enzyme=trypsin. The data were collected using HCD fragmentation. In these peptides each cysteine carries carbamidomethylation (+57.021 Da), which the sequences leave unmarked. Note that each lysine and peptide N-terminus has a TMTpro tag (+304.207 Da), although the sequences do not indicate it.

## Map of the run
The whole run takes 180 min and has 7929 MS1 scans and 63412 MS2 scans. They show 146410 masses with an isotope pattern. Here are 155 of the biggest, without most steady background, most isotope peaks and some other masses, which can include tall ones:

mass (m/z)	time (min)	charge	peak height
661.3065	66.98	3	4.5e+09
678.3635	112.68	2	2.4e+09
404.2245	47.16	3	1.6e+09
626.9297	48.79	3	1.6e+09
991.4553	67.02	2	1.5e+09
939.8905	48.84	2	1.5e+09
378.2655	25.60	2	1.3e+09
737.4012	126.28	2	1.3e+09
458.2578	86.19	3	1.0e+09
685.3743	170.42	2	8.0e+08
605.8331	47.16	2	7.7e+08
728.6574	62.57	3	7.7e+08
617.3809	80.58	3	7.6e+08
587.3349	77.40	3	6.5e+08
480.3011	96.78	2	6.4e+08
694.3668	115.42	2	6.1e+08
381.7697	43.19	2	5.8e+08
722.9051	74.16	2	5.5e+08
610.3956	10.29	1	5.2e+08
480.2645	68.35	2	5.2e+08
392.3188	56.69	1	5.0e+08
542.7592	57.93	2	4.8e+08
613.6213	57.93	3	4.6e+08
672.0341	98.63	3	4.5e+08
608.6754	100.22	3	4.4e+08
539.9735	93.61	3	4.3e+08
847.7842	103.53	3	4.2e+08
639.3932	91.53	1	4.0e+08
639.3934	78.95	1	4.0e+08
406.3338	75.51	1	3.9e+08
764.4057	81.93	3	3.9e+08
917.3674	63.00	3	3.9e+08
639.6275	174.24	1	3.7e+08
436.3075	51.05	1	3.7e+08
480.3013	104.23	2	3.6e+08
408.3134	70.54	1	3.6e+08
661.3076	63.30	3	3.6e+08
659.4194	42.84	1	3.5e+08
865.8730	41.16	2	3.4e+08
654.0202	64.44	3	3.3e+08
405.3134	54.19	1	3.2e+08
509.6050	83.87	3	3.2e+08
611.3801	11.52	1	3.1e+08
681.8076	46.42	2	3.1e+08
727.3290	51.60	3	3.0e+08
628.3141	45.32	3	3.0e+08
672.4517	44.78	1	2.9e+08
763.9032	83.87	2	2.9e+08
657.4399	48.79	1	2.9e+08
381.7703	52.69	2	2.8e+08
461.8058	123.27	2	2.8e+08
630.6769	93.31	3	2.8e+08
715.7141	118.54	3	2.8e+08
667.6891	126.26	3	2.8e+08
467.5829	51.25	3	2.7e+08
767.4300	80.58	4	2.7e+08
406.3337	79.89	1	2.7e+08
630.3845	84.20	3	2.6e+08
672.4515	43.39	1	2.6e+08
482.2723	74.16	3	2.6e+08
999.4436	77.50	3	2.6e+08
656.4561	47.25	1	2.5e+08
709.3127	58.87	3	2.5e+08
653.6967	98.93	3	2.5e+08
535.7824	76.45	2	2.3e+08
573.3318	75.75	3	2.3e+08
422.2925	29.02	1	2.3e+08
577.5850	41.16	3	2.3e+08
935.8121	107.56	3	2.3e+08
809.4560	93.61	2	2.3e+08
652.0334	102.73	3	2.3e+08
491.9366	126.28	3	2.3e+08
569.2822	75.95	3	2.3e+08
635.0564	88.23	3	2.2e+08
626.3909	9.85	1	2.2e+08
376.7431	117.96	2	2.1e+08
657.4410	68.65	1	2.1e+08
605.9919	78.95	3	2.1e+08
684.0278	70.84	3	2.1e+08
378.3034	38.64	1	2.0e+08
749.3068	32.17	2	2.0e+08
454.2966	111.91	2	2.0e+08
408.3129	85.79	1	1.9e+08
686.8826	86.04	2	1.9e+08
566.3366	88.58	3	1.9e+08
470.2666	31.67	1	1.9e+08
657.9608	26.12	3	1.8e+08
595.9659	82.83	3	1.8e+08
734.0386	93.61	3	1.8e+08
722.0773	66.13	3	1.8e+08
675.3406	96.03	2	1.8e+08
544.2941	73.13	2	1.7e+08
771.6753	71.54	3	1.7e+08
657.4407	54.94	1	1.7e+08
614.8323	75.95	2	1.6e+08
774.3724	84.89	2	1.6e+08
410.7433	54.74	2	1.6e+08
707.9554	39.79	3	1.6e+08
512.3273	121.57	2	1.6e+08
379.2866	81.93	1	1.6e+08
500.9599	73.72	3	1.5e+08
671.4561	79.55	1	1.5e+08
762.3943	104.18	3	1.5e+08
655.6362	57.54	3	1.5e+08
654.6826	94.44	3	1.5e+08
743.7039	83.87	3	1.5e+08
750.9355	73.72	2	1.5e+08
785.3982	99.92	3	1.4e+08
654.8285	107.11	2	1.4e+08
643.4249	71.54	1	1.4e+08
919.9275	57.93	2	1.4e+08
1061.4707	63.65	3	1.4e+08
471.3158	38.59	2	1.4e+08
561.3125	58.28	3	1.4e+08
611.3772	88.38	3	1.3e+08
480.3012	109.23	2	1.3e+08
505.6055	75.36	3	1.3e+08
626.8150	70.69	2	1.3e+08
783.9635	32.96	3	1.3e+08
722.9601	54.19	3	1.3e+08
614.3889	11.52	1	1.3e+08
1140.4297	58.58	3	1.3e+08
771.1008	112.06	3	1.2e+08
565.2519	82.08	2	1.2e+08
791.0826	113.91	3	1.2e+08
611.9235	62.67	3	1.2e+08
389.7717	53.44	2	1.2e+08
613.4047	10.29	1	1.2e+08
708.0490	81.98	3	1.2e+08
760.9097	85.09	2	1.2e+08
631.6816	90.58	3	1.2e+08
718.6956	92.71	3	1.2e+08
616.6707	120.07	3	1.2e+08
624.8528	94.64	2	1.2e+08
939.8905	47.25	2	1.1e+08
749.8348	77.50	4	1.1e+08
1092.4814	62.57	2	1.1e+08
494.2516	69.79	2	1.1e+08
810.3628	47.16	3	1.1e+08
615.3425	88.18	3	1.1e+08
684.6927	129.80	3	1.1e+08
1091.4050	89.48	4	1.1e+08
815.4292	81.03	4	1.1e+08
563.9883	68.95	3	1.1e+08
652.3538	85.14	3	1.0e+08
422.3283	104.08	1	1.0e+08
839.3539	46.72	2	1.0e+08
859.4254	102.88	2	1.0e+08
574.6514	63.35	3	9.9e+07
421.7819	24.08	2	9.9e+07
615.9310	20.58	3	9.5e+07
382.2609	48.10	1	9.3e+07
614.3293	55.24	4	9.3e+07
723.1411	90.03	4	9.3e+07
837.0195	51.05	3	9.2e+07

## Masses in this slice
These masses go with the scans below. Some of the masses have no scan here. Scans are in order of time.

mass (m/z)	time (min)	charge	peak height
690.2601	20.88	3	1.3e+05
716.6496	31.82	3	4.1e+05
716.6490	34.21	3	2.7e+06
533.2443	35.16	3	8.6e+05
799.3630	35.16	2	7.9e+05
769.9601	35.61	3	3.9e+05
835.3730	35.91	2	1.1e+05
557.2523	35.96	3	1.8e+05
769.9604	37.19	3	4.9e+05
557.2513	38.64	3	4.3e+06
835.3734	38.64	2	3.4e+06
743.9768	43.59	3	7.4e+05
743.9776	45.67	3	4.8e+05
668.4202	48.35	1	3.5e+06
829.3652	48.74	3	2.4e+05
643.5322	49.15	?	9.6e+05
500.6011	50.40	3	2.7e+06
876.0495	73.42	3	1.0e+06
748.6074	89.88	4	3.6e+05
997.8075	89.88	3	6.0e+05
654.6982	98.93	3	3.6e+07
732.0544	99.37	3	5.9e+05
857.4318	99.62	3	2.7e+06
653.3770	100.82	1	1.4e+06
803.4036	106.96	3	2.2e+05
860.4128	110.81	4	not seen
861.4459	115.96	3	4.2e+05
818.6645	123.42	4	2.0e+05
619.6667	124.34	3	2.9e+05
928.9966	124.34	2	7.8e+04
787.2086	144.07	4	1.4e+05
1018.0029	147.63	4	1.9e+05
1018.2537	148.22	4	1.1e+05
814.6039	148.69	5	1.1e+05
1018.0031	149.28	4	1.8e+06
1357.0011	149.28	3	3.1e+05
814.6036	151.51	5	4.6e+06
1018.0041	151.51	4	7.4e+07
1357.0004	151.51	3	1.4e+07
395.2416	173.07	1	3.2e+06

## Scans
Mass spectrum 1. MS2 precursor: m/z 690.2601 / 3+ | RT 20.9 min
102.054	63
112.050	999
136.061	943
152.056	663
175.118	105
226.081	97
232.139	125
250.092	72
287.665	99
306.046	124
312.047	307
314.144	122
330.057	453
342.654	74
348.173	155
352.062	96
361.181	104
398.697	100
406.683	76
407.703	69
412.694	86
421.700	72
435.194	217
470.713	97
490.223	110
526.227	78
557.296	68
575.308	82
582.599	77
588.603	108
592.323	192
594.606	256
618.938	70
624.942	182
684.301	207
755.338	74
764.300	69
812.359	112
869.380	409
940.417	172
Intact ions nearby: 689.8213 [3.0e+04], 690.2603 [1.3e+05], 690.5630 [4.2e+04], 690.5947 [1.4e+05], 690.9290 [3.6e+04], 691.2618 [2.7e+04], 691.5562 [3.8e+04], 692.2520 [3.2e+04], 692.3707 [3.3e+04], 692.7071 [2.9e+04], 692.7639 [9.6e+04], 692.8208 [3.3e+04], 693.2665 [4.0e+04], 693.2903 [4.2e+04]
What each peak is: 175.118 y1 | 232.139 y2 | 361.181 y3 | 490.223 y4 | 314.144 y5²⁺ | 684.301 y6 | 342.654 y6²⁺ | 755.338 y7 | 812.359 y8 | 406.683 y8²⁺ | 869.380 y9 | 435.194 y9²⁺ | 940.417 y10 | 470.713 y10²⁺ | 526.227 y11-H2O²⁺ | 575.308 b4-H3PO4 | 102.054 imm(E)
Rank 1: GS(ph)SGCS(ph)EAGGAGHEEGR
Reliability: toss-up
Other possibilities: GSS(ph)GCS(ph)EAGGAGHEEGR - toss-up
Localization is not certain.

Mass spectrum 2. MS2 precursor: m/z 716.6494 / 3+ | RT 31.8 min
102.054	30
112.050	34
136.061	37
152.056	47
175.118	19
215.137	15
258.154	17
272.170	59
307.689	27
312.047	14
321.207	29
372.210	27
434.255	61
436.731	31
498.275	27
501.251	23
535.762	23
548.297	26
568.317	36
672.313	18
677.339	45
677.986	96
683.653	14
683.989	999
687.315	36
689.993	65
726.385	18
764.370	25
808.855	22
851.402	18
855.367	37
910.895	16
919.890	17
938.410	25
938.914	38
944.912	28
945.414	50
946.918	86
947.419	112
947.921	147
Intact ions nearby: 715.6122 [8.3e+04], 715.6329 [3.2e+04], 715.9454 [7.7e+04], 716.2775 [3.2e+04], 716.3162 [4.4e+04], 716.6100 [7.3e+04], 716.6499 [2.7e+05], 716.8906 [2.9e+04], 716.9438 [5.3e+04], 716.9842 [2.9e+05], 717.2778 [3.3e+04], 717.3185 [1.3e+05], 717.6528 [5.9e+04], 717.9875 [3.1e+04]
What each peak is: 175.118 y1 | 272.170 y2 | 258.154 y4²⁺ | 307.689 y5²⁺ | 372.210 y6²⁺ | 436.731 y7²⁺ | 501.251 y8²⁺ | 434.255 b1 | 548.297 b2 | 677.339 b3 | 764.370 b4 | 851.402 b5 | 498.275 y4-NH3 | 726.385 y6-NH3 | 535.762 y9-H3PO4²⁺ | 687.315 y12-H3PO4²⁺ | 808.855 y14-H3PO4²⁺ | 683.989 precursor-H3PO4³⁺ | 102.054 imm(E)
Rank 1: ENESSES(ph)EEEVSRPR
Reliability: near certain

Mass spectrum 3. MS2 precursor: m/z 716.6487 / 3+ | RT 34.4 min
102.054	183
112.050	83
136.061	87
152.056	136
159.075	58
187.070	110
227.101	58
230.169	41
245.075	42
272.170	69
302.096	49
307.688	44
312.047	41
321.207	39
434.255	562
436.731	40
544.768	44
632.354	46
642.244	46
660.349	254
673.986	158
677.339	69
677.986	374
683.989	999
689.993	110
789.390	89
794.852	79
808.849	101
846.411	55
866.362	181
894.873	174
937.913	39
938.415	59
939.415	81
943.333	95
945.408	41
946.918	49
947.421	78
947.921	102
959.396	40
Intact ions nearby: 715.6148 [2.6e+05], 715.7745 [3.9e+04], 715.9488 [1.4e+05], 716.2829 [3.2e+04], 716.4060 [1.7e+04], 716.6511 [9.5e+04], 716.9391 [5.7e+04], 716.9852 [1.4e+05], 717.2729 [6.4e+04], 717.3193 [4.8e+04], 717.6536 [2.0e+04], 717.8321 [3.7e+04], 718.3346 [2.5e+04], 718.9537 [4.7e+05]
What each peak is: 272.170 y2 | 307.688 y5²⁺ | 436.731 y7²⁺ | 544.768 y9²⁺ | 434.255 b1 | 677.339 b3 | 808.849 y14-H3PO4²⁺ | 683.989 precursor-H3PO4³⁺ | 102.054 imm(E)
Rank 1: ENESS(ph)ESEEEVSRPR
Reliability: toss-up
Other possibilities: ENES(ph)SESEEEVSRPR - toss-up
Localization is not certain.

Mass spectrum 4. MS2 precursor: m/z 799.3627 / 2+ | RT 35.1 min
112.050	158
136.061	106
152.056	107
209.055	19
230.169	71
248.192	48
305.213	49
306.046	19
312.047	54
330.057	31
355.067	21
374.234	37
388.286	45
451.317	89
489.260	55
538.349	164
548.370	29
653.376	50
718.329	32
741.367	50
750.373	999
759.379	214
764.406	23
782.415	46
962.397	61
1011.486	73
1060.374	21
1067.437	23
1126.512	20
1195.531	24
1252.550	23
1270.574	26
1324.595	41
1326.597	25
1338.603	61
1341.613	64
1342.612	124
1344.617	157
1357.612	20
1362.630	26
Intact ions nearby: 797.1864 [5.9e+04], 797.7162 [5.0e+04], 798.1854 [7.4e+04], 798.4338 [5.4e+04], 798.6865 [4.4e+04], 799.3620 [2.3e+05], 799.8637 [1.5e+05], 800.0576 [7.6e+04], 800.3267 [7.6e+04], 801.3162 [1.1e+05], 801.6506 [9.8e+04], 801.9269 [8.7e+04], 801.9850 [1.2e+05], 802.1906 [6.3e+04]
What each peak is: 451.317 y1 | 538.349 y2 | 653.376 y3 | 782.415 y4 | 1011.486 y6 | 1126.512 y7 | 1060.374 b6 | 764.406 y4-H2O | 489.260 b2-H3PO4 | 718.329 b4-H3PO4 | 962.397 b6-H3PO4 | 750.373 precursor-H3PO4²⁺ | 305.213 whole tag
Rank 1: S(ph)DNDEDSK
Reliability: near certain

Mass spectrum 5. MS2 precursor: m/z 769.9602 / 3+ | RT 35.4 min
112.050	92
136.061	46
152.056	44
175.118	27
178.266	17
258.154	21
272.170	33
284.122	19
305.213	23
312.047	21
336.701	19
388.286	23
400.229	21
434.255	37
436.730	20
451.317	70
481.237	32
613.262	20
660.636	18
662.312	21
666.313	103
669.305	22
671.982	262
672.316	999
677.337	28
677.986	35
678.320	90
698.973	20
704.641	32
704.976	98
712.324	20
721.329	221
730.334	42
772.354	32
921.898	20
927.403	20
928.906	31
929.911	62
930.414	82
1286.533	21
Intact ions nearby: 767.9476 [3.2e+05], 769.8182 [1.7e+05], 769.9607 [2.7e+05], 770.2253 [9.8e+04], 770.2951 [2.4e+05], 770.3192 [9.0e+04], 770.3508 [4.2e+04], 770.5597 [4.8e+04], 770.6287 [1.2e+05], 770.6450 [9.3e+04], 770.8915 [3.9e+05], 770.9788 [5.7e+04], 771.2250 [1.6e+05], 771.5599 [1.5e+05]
Relative to scan 2, the neutral mass is about 159.93 Da heavier. Shared peaks include scan 2's b1, b3, y1, y2, y4²⁺ and y7²⁺.
What each peak is: 175.118 y1 | 272.170 y2 | 258.154 y4²⁺ | 436.730 y7²⁺ | 434.255 b1 | 677.337 b3 | 305.213 whole tag
Rank 1: ENES(ph)S(ph)ES(ph)EEEVSRPR
Reliability: toss-up
Other possibilities: ENES(ph)S(ph)ESEEEVS(ph)RPR - long shot
Localization is not certain.

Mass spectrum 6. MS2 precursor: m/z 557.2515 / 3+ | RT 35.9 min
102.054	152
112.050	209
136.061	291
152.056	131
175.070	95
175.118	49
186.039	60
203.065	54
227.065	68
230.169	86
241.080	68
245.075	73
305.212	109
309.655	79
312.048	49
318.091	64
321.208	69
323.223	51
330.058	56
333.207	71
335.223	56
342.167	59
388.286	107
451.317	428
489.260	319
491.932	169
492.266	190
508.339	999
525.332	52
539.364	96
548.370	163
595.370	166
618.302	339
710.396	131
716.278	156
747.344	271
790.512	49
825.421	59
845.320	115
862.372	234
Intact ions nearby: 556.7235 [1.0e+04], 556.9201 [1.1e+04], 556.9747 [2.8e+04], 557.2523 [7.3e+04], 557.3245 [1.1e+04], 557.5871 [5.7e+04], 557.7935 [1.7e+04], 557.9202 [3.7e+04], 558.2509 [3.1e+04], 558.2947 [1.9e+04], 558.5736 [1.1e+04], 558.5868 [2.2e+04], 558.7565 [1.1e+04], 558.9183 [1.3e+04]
What each peak is: 451.317 y1 | 508.339 y2 | 595.370 y3 | 710.396 y4 | 825.421 y5 | 716.278 b3 | 845.320 b4 | 489.260 b2-H3PO4 | 618.302 b3-H3PO4 | 747.344 b4-H3PO4 | 862.372 b5-H3PO4 | 175.070 int. DS-CO | 203.065 int. DS | 227.065 int. DE-H2O | 245.075 int. DE | 318.091 int. DDS | 102.054 imm(E) | 305.212 whole tag
Rank 1: S(ph)DEEDDSGK
Reliability: near certain

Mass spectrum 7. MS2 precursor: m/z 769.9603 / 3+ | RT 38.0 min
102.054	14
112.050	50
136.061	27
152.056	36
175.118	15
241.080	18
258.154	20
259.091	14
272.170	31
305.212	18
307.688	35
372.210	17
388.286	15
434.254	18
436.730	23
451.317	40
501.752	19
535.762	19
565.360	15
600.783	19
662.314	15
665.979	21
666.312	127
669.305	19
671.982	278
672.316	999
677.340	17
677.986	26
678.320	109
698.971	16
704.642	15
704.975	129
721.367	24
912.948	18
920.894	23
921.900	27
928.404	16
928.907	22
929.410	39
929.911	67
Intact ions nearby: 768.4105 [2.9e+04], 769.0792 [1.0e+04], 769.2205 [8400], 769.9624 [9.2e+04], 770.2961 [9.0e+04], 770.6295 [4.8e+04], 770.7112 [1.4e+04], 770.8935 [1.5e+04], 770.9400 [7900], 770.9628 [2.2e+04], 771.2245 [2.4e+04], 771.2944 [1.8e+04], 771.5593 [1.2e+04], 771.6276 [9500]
Compared with scan 2, the neutral mass is about 159.93 Da heavier. Shared peaks include scan 2's b1, b3, y1, y2, y4²⁺, y5²⁺, y6²⁺ and y7²⁺.
What each peak is: 175.118 y1 | 272.170 y2 | 258.154 y4²⁺ | 307.688 y5²⁺ | 372.210 y6²⁺ | 436.730 y7²⁺ | 434.254 b1 | 677.340 b3 | 535.762 y9-H3PO4²⁺ | 102.054 imm(E) | 305.212 whole tag
Rank 1: ENES(ph)S(ph)ES(ph)EEEVSRPR
Reliability: very likely

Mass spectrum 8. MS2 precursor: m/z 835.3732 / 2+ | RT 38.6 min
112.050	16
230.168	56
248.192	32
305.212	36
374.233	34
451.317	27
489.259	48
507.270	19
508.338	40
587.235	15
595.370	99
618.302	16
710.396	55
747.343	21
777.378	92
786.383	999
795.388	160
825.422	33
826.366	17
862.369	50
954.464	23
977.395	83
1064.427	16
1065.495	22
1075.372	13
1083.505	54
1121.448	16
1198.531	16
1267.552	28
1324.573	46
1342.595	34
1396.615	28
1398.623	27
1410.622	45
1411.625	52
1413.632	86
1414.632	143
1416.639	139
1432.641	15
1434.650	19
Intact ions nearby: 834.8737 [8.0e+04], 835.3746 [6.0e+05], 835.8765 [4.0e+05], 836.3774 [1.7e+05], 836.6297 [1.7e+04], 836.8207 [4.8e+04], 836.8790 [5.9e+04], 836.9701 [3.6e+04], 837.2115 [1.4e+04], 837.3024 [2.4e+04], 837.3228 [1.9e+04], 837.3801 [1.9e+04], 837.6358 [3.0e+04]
The same neutral mass as scan 6, in a different charge state, but 3 min later. Recurring here: scan 6's y1, y2, y3, y4 and y5.
What each peak is: 451.317 y1 | 508.338 y2 | 595.370 y3 | 710.396 y4 | 825.422 y5 | 954.464 y6 | 1083.505 y7 | 1198.531 y8 | 587.235 b2 | 1075.372 b6 | 1065.495 y7-H2O | 489.259 b2-H3PO4 | 618.302 b3-H3PO4 | 747.343 b4-H3PO4 | 862.369 b5-H3PO4 | 977.395 b6-H3PO4 | 1064.427 b7-H3PO4 | 1121.448 b8-H3PO4 | 786.383 precursor-H3PO4²⁺ | 826.366 precursor-H2O²⁺ | 305.212 whole tag
Rank 1: S(ph)DEEDDSGK
Reliability: near certain

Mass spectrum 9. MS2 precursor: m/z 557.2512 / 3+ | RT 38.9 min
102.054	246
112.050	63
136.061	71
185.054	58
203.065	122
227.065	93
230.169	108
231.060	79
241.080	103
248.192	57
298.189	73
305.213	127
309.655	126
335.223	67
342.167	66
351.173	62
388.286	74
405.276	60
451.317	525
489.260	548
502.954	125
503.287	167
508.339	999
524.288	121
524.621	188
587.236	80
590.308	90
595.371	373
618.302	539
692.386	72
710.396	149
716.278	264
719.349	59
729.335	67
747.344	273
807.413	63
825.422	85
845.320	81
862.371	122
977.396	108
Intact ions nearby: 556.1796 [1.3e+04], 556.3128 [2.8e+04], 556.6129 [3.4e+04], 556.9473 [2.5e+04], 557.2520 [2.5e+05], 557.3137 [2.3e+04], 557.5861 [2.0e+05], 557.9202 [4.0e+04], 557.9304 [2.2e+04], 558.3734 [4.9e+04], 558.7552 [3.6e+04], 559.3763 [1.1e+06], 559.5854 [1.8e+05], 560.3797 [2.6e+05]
The same neutral mass as scan 8, at another charge and at about the same time. Shared peaks include scan 8's b2, y1, y2, y3, y4 and y5.
What each peak is: 451.317 y1 | 508.339 y2 | 595.371 y3 | 298.189 y3²⁺ | 710.396 y4 | 825.422 y5 | 587.236 b2 | 716.278 b3 | 845.320 b4 | 692.386 y4-H2O | 807.413 y5-H2O | 489.260 b2-H3PO4 | 618.302 b3-H3PO4 | 747.344 b4-H3PO4 | 862.371 b5-H3PO4 | 977.396 b6-H3PO4 | 185.054 int. DS-H2O | 203.065 int. DS | 231.060 int. DD | 102.054 imm(E) | 305.213 whole tag
Rank 1: S(ph)DEEDDSGK
Reliability: near certain

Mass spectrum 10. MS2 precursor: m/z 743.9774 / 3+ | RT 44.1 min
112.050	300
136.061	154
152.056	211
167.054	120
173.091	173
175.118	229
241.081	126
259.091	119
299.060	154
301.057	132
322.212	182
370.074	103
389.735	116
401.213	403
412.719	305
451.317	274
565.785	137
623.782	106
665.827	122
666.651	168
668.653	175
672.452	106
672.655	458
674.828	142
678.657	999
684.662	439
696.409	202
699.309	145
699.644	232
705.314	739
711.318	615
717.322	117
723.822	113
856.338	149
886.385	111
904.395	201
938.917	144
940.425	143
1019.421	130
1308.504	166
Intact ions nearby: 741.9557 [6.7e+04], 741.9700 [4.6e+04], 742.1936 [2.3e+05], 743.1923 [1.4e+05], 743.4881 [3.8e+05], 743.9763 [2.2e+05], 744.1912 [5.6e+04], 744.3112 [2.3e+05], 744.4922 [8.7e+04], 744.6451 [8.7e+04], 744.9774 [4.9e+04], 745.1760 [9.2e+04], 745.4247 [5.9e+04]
What each peak is: 175.118 y1 | 401.213 y3 | 904.395 y8 | 1019.421 y9 | 1308.504 y12 | 886.385 y8-H2O | 322.212 b3-H3PO4²⁺ | 412.719 b4-H3PO4²⁺ | 711.318 precursor-H3PO4³⁺
Rank 1: RS(ph)LT(ph)SSDDAESSEPER
Reliability: likely

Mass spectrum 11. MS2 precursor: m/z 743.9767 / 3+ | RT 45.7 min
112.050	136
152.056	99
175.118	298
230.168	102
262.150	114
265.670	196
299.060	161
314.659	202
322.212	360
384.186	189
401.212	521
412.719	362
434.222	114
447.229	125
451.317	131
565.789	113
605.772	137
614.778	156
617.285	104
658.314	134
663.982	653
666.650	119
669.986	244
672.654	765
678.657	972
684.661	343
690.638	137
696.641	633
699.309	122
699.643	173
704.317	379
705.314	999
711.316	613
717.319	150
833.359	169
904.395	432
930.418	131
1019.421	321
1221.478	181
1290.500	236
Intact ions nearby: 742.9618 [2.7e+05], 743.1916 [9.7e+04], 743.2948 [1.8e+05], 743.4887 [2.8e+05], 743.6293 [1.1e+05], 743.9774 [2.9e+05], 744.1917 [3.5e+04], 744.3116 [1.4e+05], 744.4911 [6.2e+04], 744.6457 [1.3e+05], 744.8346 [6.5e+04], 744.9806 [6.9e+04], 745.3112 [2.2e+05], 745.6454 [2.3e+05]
What each peak is: 175.118 y1 | 401.212 y3 | 617.285 y5 | 704.317 y6 | 833.359 y7 | 904.395 y8 | 1019.421 y9 | 1221.478 y11 | 314.659 b2²⁺ | 384.186 y3-NH3 | 1290.500 y12-H2O | 265.670 b2-H3PO4²⁺ | 322.212 b3-H3PO4²⁺ | 412.719 b4-H3PO4²⁺ | 614.778 b8-H3PO4²⁺ | 711.316 precursor-H3PO4³⁺
Rank 1: RS(ph)LT(ph)SSDDAESSEPER
Reliability: toss-up
Other possibilities: RS(ph)LTS(ph)SDDAESSEPER - long shot
Localization is not certain.

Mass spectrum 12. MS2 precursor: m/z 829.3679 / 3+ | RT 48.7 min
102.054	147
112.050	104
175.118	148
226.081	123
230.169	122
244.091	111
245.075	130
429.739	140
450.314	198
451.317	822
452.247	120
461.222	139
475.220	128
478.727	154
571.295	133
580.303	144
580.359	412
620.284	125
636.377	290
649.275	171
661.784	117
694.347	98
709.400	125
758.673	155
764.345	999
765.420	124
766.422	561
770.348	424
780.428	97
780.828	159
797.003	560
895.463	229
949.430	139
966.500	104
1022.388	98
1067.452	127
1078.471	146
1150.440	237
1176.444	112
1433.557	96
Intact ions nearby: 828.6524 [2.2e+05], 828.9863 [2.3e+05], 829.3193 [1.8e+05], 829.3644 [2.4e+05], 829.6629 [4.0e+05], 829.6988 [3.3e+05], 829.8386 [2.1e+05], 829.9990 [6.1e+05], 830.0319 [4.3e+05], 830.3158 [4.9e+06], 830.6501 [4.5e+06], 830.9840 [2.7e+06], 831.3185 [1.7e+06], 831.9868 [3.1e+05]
What each peak is: 451.317 y1 | 580.359 y2 | 709.400 y3 | 766.422 y4 | 895.463 y5 | 966.500 y6 | 452.247 b1 | 580.303 b2 | 694.347 b3 | 1176.444 b7 | 949.430 b6-H3PO4 | 1078.471 b7-H3PO4 | 102.054 imm(E)
Rank 1: M(ox)QNDS(ph)AENETAEGEEK
Reliability: near certain

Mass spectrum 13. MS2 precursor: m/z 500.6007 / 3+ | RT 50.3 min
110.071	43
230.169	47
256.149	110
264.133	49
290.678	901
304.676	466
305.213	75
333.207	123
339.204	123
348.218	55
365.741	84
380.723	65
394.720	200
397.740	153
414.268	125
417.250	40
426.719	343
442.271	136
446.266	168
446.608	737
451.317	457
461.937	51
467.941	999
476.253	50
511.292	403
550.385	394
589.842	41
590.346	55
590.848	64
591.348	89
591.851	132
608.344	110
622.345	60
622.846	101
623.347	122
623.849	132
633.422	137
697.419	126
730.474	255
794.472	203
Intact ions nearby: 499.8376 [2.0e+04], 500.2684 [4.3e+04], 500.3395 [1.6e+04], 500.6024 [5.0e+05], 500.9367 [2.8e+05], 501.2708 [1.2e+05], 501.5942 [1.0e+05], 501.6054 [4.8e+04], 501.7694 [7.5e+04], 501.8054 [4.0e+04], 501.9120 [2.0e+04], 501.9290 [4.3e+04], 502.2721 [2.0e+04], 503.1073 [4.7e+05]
What each peak is: 451.317 y1 | 550.385 y2 | 697.419 y3 | 794.472 y4 | 397.740 y4²⁺ | 446.266 y5²⁺ | 442.271 b1 | 633.422 y3-CH4SO | 730.474 y4-CH4SO | 365.741 y4-CH4SO²⁺ | 414.268 y5-CH4SO²⁺ | 511.292 b2-H3PO4 | 256.149 b2-H3PO4²⁺ | 608.344 b3-H3PO4 | 304.676 b3-H3PO4²⁺ | 426.719 b5-H3PO4²⁺ | 476.253 b6-H3PO4²⁺ | 467.941 precursor-H3PO4³⁺ | 110.071 imm(H) | 305.213 whole tag
Rank 1: HS(ph)PPM(ox)VK
Reliability: near certain

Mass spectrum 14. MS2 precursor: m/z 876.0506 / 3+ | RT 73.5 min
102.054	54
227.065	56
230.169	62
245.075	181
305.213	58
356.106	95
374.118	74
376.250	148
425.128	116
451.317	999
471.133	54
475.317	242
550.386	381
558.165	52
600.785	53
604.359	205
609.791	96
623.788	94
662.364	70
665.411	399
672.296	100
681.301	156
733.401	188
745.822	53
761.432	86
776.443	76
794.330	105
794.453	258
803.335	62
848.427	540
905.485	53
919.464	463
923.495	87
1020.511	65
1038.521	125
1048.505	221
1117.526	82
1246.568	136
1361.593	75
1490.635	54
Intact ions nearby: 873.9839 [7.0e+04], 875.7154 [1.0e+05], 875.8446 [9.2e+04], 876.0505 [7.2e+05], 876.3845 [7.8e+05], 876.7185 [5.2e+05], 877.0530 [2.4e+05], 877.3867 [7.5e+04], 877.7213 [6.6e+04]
What each peak is: 451.317 y1 | 550.386 y2 | 665.411 y3 | 794.453 y4 | 923.495 y5 | 1038.521 y6 | 376.250 b1 | 475.317 b2 | 604.359 b3 | 733.401 b4 | 848.427 b5 | 919.464 b6 | 1048.505 b7 | 776.443 y4-H2O | 905.485 y5-H2O | 1020.511 y6-H2O | 1117.526 b8-H3PO4 | 1246.568 b9-H3PO4 | 1361.593 b10-H3PO4 | 1490.635 b11-H3PO4 | 227.065 int. ED-H2O | 245.075 int. ED | 356.106 int. EED-H2O | 374.118 int. EED | 102.054 imm(E) | 305.213 whole tag
Rank 1: AVEEDAES(ph)EDEDEEDVK
Reliability: near certain

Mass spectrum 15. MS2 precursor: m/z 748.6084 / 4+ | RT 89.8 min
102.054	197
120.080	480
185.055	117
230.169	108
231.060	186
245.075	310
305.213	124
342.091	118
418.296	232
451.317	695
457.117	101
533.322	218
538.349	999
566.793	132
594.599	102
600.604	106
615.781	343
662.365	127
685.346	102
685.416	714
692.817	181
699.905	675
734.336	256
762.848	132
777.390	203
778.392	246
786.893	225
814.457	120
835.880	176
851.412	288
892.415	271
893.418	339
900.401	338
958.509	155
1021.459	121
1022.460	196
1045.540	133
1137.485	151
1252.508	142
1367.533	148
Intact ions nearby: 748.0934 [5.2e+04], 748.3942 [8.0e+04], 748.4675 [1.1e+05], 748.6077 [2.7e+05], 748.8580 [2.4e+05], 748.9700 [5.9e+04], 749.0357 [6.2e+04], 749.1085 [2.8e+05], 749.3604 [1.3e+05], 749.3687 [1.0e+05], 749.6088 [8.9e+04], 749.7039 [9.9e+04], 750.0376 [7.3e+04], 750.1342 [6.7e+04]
What each peak is: 451.317 y1 | 538.349 y2 | 685.416 y3 | 814.457 y4 | 958.509 y6 | 1045.540 y7 | 615.781 b9²⁺ | 692.817 b11²⁺ | 835.880 b14²⁺ | 900.401 b15²⁺ | 566.793 b9-H3PO4²⁺ | 734.336 b12-H2O²⁺ | 762.848 b13-H2O²⁺ | 786.893 b14-H3PO4²⁺ | 851.412 b15-H3PO4²⁺ | 102.054 imm(E) | 120.080 imm(F) | 305.213 whole tag
Rank 1: RASLS(ph)CGGGPGTGQEFSGSEFSK
Reliability: likely
Other possibilities: RAS(ph)LSCGGGPGTGQEFSGSEFSK - long shot
Localization is not certain.

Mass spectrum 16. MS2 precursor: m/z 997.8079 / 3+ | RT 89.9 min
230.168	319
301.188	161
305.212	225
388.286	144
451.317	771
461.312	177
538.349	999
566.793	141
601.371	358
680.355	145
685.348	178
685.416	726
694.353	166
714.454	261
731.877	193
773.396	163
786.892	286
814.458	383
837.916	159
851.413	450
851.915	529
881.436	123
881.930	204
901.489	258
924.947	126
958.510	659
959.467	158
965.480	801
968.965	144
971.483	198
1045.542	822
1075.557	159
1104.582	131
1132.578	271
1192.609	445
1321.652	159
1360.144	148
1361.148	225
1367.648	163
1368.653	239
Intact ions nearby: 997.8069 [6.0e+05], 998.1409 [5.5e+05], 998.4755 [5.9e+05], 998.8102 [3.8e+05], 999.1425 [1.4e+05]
What each peak is: 451.317 y1 | 538.349 y2 | 685.416 y3 | 814.458 y4 | 901.489 y5 | 958.510 y6 | 1045.542 y7 | 1192.609 y8 | 1321.652 y9 | 881.436 y14²⁺ | 461.312 b1 | 601.371 b3-H3PO4 | 301.188 b3-H3PO4²⁺ | 714.454 b4-H3PO4 | 1075.557 b8-H3PO4 | 1132.578 b9-H3PO4 | 566.793 b9-H3PO4²⁺ | 694.353 b12-H3PO4²⁺ | 786.892 b14-H3PO4²⁺ | 851.413 b15-H3PO4²⁺ | 924.947 b16-H3PO4²⁺ | 305.212 whole tag | 851.915 b15-H3PO4²⁺ isotope | 881.930 y14²⁺ isotope
Rank 1: RAS(ph)LSCGGGPGTGQEFSGSEFSK
Reliability: very likely

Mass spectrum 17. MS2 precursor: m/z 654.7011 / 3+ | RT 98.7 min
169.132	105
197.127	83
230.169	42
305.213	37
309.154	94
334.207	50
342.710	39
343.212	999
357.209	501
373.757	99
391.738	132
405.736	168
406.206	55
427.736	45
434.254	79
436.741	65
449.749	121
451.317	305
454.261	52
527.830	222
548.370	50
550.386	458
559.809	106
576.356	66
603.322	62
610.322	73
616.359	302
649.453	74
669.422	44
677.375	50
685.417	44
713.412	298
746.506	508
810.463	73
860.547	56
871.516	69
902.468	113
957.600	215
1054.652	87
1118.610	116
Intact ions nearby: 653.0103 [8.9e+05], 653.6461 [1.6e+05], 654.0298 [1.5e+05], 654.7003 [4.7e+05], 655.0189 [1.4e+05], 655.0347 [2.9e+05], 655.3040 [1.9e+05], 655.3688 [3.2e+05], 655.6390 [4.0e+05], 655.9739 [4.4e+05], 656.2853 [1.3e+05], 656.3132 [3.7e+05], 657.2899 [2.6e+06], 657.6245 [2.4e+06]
What each peak is: 451.317 y1 | 550.386 y2 | 649.453 y3 | 746.506 y4 | 373.757 y4²⁺ | 860.547 y5 | 957.600 y6 | 1054.652 y7 | 527.830 y7²⁺ | 576.356 y8²⁺ | 434.254 b1 | 616.359 b3-H3PO4 | 713.412 b4-H3PO4 | 810.463 b5-H3PO4 | 1118.610 b8-H3PO4 | 169.132 int. PV-CO | 197.127 int. PV | 309.154 int. PPN | 406.206 int. PPPN | 305.213 whole tag
Rank 1: EIS(ph)PPPPNPVVK
Reliability: near certain

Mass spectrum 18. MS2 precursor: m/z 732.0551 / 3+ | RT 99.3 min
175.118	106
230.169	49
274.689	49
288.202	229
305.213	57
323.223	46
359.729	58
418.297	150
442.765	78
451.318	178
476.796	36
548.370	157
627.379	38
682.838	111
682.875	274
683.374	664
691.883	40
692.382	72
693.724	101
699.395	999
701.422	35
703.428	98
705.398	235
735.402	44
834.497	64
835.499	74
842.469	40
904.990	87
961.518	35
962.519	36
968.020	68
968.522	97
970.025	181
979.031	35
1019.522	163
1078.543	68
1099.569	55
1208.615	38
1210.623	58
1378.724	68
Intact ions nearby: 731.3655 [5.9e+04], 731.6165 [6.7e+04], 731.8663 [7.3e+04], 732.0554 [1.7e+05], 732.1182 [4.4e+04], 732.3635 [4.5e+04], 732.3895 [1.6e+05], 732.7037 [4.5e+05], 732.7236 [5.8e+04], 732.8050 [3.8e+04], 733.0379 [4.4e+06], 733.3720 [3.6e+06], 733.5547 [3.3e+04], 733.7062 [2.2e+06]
What each peak is: 175.118 y1 | 288.202 y2 | 627.379 y5 | 842.469 y7 | 1099.569 y9 | 418.297 b1 | 359.729 b4²⁺ | 1378.724 y12-H3PO4 | 701.422 b4-NH3 | 442.765 b6-H3PO4²⁺ | 691.883 b10-H3PO4²⁺ | 735.402 b11-H3PO4²⁺ | 904.990 b14-H3PO4²⁺ | 699.395 precursor-H3PO4³⁺ | 305.213 whole tag
Rank 1: LGSRPS(ph)IQEQSPLELR
Reliability: very likely
Other possibilities: LGSRPS(ph)LQEQSPLELR - long shot
I/L variants: identical fragment masses.

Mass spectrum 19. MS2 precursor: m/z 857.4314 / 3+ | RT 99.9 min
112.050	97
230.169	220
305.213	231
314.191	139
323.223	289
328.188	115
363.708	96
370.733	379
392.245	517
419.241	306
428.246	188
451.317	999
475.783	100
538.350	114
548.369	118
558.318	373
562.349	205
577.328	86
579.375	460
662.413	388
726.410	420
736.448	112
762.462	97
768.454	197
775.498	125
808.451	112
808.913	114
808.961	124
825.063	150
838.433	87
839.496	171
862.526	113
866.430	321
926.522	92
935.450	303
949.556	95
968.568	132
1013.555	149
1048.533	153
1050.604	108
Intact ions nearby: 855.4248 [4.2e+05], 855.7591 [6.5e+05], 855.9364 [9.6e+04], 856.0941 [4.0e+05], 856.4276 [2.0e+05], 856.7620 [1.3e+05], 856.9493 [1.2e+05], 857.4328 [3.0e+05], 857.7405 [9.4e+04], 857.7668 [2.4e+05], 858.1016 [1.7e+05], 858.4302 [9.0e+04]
What each peak is: 451.317 y1 | 579.375 y2 | 726.410 y3 | 363.708 y3²⁺ | 839.496 y4 | 926.522 y5 | 1013.555 y6 | 392.245 b1 | 866.430 b5 | 562.349 y2-NH3 | 662.413 y3-CH4SO | 775.498 y4-CH4SO | 862.526 y5-CH4SO | 949.556 y6-CH4SO | 1050.604 y7-CH4SO | 558.318 b3-H3PO4 | 768.454 b5-H3PO4 | 935.450 b6-H2O | 968.568 b7-H3PO4 | 1048.533 b7-H2O | 838.433 a5 | 305.213 whole tag
Rank 1: SPS(ph)PISISSSETSSIM(ox)QK
Reliability: near certain

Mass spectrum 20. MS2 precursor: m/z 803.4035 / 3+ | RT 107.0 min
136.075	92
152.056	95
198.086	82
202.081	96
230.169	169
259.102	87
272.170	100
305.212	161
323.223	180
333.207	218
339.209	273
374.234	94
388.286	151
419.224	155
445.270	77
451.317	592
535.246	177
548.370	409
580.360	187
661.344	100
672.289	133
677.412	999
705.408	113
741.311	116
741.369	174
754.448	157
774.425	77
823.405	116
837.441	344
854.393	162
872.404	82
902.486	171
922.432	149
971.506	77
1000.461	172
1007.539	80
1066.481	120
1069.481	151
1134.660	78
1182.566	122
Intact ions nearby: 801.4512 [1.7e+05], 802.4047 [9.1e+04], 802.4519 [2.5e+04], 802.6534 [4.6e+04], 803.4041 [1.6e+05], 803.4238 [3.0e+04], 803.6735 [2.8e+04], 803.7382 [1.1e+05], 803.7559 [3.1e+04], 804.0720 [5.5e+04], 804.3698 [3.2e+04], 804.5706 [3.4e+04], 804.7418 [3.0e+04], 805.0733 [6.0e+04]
What each peak is: 451.317 y1 | 580.360 y2 | 677.412 y3 | 339.209 y3²⁺ | 837.441 y4 | 419.224 y4²⁺ | 1007.539 y6 | 672.289 b3 | 872.404 b5 | 1000.461 b6 | 445.270 b2-H3PO4 | 661.344 b4-H3PO4 | 741.311 b4-H2O | 774.425 b5-H3PO4 | 854.393 b5-H2O | 902.486 b6-H3PO4 | 1069.481 b7-H2O | 1182.566 b8-H2O | 202.081 int. NS | 259.102 int. NSG | 305.212 whole tag
Rank 1: S(ph)AESLQSLNSGLCPEK
Reliability: near certain

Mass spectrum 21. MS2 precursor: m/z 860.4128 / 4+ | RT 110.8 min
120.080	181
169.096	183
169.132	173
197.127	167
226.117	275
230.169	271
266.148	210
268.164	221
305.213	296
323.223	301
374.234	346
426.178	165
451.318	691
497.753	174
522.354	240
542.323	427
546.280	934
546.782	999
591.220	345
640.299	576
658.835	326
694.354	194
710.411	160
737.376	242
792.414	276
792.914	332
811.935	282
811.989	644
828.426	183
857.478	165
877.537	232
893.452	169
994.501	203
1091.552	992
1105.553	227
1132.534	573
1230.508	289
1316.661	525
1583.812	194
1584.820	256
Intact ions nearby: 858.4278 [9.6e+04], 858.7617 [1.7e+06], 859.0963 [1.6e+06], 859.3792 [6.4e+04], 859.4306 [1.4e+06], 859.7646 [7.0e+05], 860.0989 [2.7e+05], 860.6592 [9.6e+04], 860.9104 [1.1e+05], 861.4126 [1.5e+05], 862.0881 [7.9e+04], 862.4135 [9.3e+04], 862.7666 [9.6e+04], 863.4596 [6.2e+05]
What each peak is: 994.501 y9 | 497.753 y9²⁺ | 1091.552 y10 | 546.280 y10²⁺ | 1316.661 y12 | 658.835 y12²⁺ | 694.354 y13²⁺ | 1583.812 y15 | 792.414 y15²⁺ | 640.299 b3 | 1230.508 b8 | 542.323 b3-H3PO4 | 710.411 b5-H3PO4 | 857.478 b6-H3PO4 | 1132.534 b8-H3PO4 | 169.096 int. PA | 169.132 int. PV-CO | 197.127 int. PV | 226.117 int. PQ | 266.148 int. PAP | 268.164 int. PVA | 426.178 int. PPAC | 591.220 int. PAFCD | 120.080 imm(F) | 305.213 whole tag | 546.782 y10²⁺ isotope | 792.914 y15²⁺ isotope | 1584.820 y15 isotope
Rank 1: S(ph)PAPAFCDPPACSLPVAPQPPQHLSEAGR
Reliability: very likely

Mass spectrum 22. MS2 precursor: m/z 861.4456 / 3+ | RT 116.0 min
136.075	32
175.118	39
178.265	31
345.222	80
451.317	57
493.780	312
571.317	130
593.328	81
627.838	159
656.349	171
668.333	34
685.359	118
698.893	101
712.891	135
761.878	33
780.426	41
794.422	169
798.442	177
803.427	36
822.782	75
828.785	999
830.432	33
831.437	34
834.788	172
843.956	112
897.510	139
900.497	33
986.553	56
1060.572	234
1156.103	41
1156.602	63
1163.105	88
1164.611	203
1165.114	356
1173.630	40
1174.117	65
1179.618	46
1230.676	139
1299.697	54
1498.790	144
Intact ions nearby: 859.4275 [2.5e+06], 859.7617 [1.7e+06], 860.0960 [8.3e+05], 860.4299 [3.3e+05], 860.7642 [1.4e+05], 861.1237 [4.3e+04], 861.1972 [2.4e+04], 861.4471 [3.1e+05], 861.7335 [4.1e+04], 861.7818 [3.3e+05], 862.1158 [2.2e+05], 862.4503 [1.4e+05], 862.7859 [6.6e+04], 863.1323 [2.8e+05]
What each peak is: nothing assigned
Rank 1: unknown

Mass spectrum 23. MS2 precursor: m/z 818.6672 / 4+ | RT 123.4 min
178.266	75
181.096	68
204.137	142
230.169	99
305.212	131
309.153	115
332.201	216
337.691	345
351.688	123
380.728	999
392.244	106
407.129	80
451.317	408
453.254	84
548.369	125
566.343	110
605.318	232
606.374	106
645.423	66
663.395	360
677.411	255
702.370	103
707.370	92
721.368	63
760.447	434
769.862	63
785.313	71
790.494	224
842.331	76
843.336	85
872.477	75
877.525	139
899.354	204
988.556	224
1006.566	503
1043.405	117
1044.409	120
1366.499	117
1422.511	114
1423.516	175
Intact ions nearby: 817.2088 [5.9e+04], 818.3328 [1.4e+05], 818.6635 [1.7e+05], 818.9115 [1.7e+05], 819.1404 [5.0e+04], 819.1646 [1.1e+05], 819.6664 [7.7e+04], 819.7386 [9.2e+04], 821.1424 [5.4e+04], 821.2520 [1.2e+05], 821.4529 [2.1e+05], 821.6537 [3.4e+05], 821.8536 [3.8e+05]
What each peak is: 451.317 y1 | 566.343 y2 | 663.395 y3 | 332.201 y3²⁺ | 760.447 y4 | 380.728 y4²⁺ | 392.244 b1 | 606.374 b3 | 677.411 b4 | 790.494 b5 | 877.525 b6 | 1006.566 b7 | 988.556 b7-H2O | 309.153 int. GPPG | 407.129 int. PQT(ph) | 305.212 whole tag
Rank 1: SLTALSEPQT(ph)PGPPGLTTT(ph)PTPPDK
Reliability: long shot
Other possibilities: SLTALSEPQT(ph)PGPPGLTT(ph)TPTPPDK - long shot; SLTALSEPQT(ph)PGPPGLT(ph)TTPTPPDK - long shot; SLTALSEPQTPGPPGLTT(ph)T(ph)PTPPDK - long shot
Localization is not certain.

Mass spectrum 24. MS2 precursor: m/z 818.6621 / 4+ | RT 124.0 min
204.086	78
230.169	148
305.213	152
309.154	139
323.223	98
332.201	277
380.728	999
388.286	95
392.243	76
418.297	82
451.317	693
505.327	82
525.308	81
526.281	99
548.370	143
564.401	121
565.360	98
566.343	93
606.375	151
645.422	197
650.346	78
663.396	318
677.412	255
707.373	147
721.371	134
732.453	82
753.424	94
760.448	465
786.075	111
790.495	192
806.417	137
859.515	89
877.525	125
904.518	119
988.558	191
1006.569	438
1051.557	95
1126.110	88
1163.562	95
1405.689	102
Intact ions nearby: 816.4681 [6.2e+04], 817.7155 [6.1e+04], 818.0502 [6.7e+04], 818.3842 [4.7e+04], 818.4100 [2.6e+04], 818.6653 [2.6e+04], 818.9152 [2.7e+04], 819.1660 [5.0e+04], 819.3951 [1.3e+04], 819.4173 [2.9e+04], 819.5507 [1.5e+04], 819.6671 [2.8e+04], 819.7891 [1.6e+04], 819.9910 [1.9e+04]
What each peak is: 451.317 y1 | 566.343 y2 | 663.396 y3 | 332.201 y3²⁺ | 760.448 y4 | 380.728 y4²⁺ | 392.243 b1 | 505.327 b2 | 606.375 b3 | 677.412 b4 | 790.495 b5 | 877.525 b6 | 1006.569 b7 | 859.515 b6-H2O | 988.558 b7-H2O | 309.154 int. GPPG | 305.213 whole tag
Rank 1: SLTALSEPQT(ph)PGPPGLTTT(ph)PTPPDK
Reliability: long shot
Other possibilities: SLTALSEPQT(ph)PGPPGLTT(ph)TPTPPDK - long shot; SLTALSEPQTPGPPGLT(ph)TT(ph)PTPPDK - long shot; SLTALSEPQTPGPPGLTT(ph)T(ph)PTPPDK - long shot
Localization is not certain.

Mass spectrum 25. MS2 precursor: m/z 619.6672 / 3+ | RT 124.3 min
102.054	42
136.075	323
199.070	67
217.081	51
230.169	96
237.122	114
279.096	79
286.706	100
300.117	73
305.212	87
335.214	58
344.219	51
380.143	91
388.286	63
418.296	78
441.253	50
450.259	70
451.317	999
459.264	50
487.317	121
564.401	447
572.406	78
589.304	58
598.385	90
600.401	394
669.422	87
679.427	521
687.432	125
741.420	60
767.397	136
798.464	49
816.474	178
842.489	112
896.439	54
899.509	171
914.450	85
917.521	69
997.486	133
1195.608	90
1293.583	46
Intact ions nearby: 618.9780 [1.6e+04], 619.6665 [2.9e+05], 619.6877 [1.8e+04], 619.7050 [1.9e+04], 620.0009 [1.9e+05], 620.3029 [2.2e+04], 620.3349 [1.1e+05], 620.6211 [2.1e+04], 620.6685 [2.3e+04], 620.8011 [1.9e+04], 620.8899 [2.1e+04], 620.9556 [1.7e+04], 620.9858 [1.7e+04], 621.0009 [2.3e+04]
What each peak is: 451.317 y1 | 564.401 y2 | 679.427 y3 | 842.489 y4 | 418.296 b1 | 914.450 b5 | 1293.583 b8 | 487.317 b2-H3PO4 | 600.401 b3-H3PO4 | 687.432 b4-H3PO4 | 767.397 b4-H2O | 816.474 b5-H3PO4 | 896.439 b5-H2O | 917.521 b6-H3PO4 | 997.486 b6-H2O | 1195.608 b8-H3PO4 | 199.070 int. SE-H2O | 217.081 int. SE | 279.096 int. YD | 380.143 int. TYD | 102.054 imm(E) | 136.075 imm(Y) | 305.212 whole tag
Rank 1: LS(ph)ISETYDLK
Reliability: near certain

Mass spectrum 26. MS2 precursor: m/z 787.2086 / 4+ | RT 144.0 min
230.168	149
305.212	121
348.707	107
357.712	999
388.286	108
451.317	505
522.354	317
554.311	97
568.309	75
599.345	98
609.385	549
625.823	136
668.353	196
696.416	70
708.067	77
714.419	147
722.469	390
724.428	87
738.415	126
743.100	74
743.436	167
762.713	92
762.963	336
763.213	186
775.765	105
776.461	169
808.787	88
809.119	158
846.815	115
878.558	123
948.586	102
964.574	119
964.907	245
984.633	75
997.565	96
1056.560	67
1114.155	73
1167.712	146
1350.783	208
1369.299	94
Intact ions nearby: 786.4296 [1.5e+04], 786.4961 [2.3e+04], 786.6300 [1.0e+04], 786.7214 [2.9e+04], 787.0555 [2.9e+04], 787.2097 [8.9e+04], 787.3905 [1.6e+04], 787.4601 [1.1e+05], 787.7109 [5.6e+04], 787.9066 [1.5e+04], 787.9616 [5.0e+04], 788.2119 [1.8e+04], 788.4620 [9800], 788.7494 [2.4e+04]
What each peak is: 451.317 y1 | 522.354 y2 | 609.385 y3 | 722.469 y4 | 878.558 y6 | 1350.783 y10 | 948.586 y12²⁺ | 1167.712 y16²⁺ | 568.309 b7²⁺ | 625.823 b8²⁺ | 599.345 b10³⁺ | 775.765 b15³⁺ | 808.787 b16³⁺ | 714.419 b4-H3PO4 | 357.712 b4-H3PO4²⁺ | 1114.155 b15-H3PO4²⁺ | 762.713 precursor-H3PO4⁴⁺ | 984.633 int. PLIDIK | 305.212 whole tag | 809.119 b16³⁺ isotope
Rank 1: RPSS(ph)PLIDIKPVEFGVLSAK
Reliability: very likely
Other possibilities: RPS(ph)SPLIDIKPVEFGVLSAK - long shot
Localization is not certain.

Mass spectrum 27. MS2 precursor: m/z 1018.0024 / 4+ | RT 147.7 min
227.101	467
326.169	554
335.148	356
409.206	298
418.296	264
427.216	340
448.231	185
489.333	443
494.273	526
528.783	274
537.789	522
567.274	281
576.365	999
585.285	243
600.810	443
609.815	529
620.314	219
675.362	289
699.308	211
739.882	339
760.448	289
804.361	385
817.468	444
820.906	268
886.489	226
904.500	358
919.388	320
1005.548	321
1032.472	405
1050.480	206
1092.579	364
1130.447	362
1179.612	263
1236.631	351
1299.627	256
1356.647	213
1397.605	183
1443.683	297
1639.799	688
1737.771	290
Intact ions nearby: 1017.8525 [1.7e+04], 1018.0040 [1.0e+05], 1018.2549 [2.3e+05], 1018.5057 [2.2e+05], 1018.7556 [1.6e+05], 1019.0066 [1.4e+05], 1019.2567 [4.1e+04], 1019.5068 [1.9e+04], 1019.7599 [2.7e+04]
What each peak is: 335.148 y2 | 448.231 y3 | 620.314 y5 | 1130.447 y9 | 1397.605 y12 | 699.308 y12²⁺ | 1737.771 y16 | 418.296 b1 | 489.333 b2 | 576.365 b3 | 760.448 b5 | 817.468 b6 | 904.500 b7 | 1005.548 b8 | 1092.579 b9 | 1179.612 b10 | 1236.631 b11 | 804.361 y7-H3PO4 | 919.388 y8-H3PO4 | 1032.472 y9-H3PO4 | 1299.627 y12-H3PO4 | 1356.647 y13-H3PO4 | 1443.683 y14-H3PO4 | 1639.799 y16-H3PO4 | 886.489 b7-H2O | 227.101 int. PE | 326.169 int. PEV | 427.216 int. PEVT | 585.285 int. PEVTSA
Rank 1: LASPSGSTSSGLEVVAPEVTSAPVSGPGILDDS(ph)ATICR
Reliability: very likely

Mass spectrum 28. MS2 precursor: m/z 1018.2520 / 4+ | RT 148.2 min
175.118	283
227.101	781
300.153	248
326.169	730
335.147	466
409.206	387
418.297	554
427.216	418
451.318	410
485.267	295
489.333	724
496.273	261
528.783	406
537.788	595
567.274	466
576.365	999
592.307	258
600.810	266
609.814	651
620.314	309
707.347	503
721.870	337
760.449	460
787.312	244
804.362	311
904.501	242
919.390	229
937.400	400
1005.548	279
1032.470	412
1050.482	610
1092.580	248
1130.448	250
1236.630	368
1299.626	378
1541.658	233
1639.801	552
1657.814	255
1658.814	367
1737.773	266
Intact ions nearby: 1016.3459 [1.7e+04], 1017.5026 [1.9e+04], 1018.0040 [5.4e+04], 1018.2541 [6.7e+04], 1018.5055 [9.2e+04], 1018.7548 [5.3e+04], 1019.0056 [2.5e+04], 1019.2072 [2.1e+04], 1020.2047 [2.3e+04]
What each peak is: 175.118 y1 | 335.147 y2 | 620.314 y5 | 787.312 y6 | 1130.448 y9 | 1541.658 y14 | 1737.773 y16 | 418.297 b1 | 489.333 b2 | 576.365 b3 | 760.449 b5 | 904.501 b7 | 1005.548 b8 | 1092.580 b9 | 1236.630 b11 | 804.362 y7-H3PO4 | 919.390 y8-H3PO4 | 1032.470 y9-H3PO4 | 1299.626 y12-H3PO4 | 1639.801 y16-H3PO4 | 227.101 int. PE | 300.153 int. GLE | 326.169 int. PEV | 427.216 int. PEVT | 496.273 int. PGILD
Rank 1: LASPSGSTSSGLEVVAPEVTSAPVSGPGILDDS(ph)ATICR with an M+1 precursor
Reliability: very likely

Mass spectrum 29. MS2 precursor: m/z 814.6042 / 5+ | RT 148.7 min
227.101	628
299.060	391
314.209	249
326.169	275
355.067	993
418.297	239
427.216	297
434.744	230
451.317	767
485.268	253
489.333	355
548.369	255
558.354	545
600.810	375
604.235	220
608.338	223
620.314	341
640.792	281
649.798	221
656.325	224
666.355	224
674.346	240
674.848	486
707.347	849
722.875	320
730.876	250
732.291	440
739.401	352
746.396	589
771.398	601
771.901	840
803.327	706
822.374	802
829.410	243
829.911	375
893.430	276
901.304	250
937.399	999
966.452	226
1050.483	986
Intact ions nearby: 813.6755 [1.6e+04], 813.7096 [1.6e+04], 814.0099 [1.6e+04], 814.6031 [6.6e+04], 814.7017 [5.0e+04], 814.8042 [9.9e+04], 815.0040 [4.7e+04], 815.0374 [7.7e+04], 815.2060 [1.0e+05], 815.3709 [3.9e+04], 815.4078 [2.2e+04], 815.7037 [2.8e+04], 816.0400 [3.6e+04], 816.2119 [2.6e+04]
Same neutral mass as scan 27, in a different charge state. A modification may sit on another residue here, which would move the fragments between the two sites. Recurring here: that scan's b1, b2 and y5.
What each peak is: 620.314 y5 | 707.347 y6 | 822.374 y7 | 937.399 y8 | 1050.483 y9 | 829.410 y16²⁺ | 418.297 b1 | 489.333 b2 | 656.325 b3 | 558.354 b3-H3PO4 | 966.452 b7-H2O | 326.169 int. PEV | 427.216 int. PEVT | 829.911 y16²⁺ isotope
Rank 1: LAS(ph)PSGSTSSGLEVVAPEVTSAPVSGPGILDDSATICR
Reliability: toss-up

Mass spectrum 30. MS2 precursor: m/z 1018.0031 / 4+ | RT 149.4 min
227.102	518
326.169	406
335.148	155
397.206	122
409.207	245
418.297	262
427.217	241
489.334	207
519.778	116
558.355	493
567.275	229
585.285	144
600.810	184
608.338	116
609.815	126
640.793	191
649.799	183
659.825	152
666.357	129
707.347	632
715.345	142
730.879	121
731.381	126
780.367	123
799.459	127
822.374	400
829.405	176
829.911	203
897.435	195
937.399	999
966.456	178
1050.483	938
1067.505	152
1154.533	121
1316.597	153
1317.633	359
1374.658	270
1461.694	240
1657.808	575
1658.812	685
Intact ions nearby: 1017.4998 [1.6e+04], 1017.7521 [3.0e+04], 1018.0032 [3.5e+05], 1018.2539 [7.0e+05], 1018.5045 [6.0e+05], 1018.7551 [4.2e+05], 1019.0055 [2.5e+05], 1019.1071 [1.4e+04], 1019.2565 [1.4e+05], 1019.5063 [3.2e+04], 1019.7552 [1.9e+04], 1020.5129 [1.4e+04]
The same precursor as scan 27, but 2 min later. A modification may sit on another residue here, which would move the fragments between the two sites. Recurring here: that scan's b1, b2 and y2.
What each peak is: 335.148 y2 | 707.347 y6 | 822.374 y7 | 937.399 y8 | 1050.483 y9 | 1317.633 y12 | 1374.658 y13 | 1461.694 y14 | 829.405 y16²⁺ | 1658.812 y34²⁺ | 418.297 b1 | 489.334 b2 | 897.435 b6 | 1316.597 b11 | 558.355 b3-H3PO4 | 799.459 b6-H3PO4 | 966.456 b7-H2O | 1067.505 b8-H2O | 1154.533 b9-H2O | 227.102 int. PE | 326.169 int. PEV | 397.206 int. VAPE | 427.217 int. PEVT | 585.285 int. PEVTSA | 829.911 y16²⁺ isotope
Rank 1: LAS(ph)PSGSTSSGLEVVAPEVTSAPVSGPGILDDSATICR
Reliability: very likely

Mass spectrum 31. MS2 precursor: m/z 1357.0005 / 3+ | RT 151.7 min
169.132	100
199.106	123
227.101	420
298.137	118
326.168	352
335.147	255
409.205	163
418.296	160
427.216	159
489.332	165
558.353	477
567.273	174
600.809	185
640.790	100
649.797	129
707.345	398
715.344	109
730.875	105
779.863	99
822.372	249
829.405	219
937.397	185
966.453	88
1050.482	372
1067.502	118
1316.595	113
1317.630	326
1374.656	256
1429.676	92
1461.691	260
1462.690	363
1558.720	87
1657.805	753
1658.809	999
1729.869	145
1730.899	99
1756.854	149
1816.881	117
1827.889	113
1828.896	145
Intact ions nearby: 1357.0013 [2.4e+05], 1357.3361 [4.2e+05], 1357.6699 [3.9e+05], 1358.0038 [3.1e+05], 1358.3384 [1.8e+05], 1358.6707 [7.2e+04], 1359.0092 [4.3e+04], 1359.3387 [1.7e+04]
Same neutral mass as scan 27, in a different charge state, but 4 min later. A modification may sit on another residue here, which would move the fragments between the two sites. Shared peaks include scan 27's b1, b2 and y2.
What each peak is: 335.147 y2 | 707.345 y6 | 822.372 y7 | 937.397 y8 | 1050.482 y9 | 1317.630 y12 | 1374.656 y13 | 1461.691 y14 | 829.405 y16²⁺ | 1658.809 y34²⁺ | 418.296 b1 | 489.332 b2 | 1316.595 b11 | 1429.676 b12 | 1558.720 b13 | 1756.854 b15 | 1827.889 b16 | 558.353 b3-H3PO4 | 966.453 b7-H2O | 1067.502 b8-H2O | 199.106 int. PE-CO | 227.101 int. PE | 298.137 int. APE | 326.168 int. PEV | 427.216 int. PEVT | 1462.690 y14 isotope | 1828.896 b16 isotope
Rank 1: LAS(ph)PSGSTSSGLEVVAPEVTSAPVSGPGILDDSATICR
Reliability: near certain

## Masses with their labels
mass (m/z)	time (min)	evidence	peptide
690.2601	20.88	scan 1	GS(ph)SGCS(ph)EAGGAGHEEGR (site uncertain)
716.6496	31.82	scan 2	ENESSES(ph)EEEVSRPR
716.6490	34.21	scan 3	ENESS(ph)ESEEEVSRPR (site uncertain)
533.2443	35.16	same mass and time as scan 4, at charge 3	S(ph)DNDEDSK
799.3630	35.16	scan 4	S(ph)DNDEDSK
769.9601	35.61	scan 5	ENES(ph)S(ph)ES(ph)EEEVSRPR (uncertain)
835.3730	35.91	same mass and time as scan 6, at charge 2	S(ph)DEEDDSGK
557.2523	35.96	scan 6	S(ph)DEEDDSGK
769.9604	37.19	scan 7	ENES(ph)S(ph)ES(ph)EEEVSRPR
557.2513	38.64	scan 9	S(ph)DEEDDSGK
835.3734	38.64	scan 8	S(ph)DEEDDSGK
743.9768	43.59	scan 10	RS(ph)LT(ph)SSDDAESSEPER (uncertain)
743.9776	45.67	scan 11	RS(ph)LT(ph)SSDDAESSEPER (site uncertain)
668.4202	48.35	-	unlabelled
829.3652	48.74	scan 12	M(ox)QNDS(ph)AENETAEGEEK
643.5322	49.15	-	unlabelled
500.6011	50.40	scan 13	HS(ph)PPM(ox)VK
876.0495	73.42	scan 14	AVEEDAES(ph)EDEDEEDVK
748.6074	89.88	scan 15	RASLS(ph)CGGGPGTGQEFSGSEFSK (site uncertain)
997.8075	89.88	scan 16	RAS(ph)LSCGGGPGTGQEFSGSEFSK
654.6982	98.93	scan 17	EIS(ph)PPPPNPVVK
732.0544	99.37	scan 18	LGSRPS(ph)IQEQSPLELR
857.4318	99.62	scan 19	SPS(ph)PISISSSETSSIM(ox)QK
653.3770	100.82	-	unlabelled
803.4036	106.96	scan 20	S(ph)AESLQSLNSGLCPEK
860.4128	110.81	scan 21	S(ph)PAPAFCDPPACSLPVAPQPPQHLSEAGR
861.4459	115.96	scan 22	unlabelled
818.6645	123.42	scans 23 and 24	SLTALSEPQT(ph)PGPPGLTTT(ph)PTPPDK (only a guess)
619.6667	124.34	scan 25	LS(ph)ISETYDLK
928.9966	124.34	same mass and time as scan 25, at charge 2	LS(ph)ISETYDLK
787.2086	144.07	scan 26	RPSS(ph)PLIDIKPVEFGVLSAK (site uncertain)
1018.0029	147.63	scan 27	LASPSGSTSSGLEVVAPEVTSAPVSGPGILDDS(ph)ATICR
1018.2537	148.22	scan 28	LASPSGSTSSGLEVVAPEVTSAPVSGPGILDDS(ph)ATICR with an M+1 precursor
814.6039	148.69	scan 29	LAS(ph)PSGSTSSGLEVVAPEVTSAPVSGPGILDDSATICR (uncertain)
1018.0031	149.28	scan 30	LAS(ph)PSGSTSSGLEVVAPEVTSAPVSGPGILDDSATICR
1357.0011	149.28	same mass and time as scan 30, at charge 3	LAS(ph)PSGSTSSGLEVVAPEVTSAPVSGPGILDDSATICR
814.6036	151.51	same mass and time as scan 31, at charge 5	LAS(ph)PSGSTSSGLEVVAPEVTSAPVSGPGILDDSATICR
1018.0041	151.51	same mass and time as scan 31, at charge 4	LAS(ph)PSGSTSSGLEVVAPEVTSAPVSGPGILDDSATICR
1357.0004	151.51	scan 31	LAS(ph)PSGSTSSGLEVVAPEVTSAPVSGPGILDDSATICR
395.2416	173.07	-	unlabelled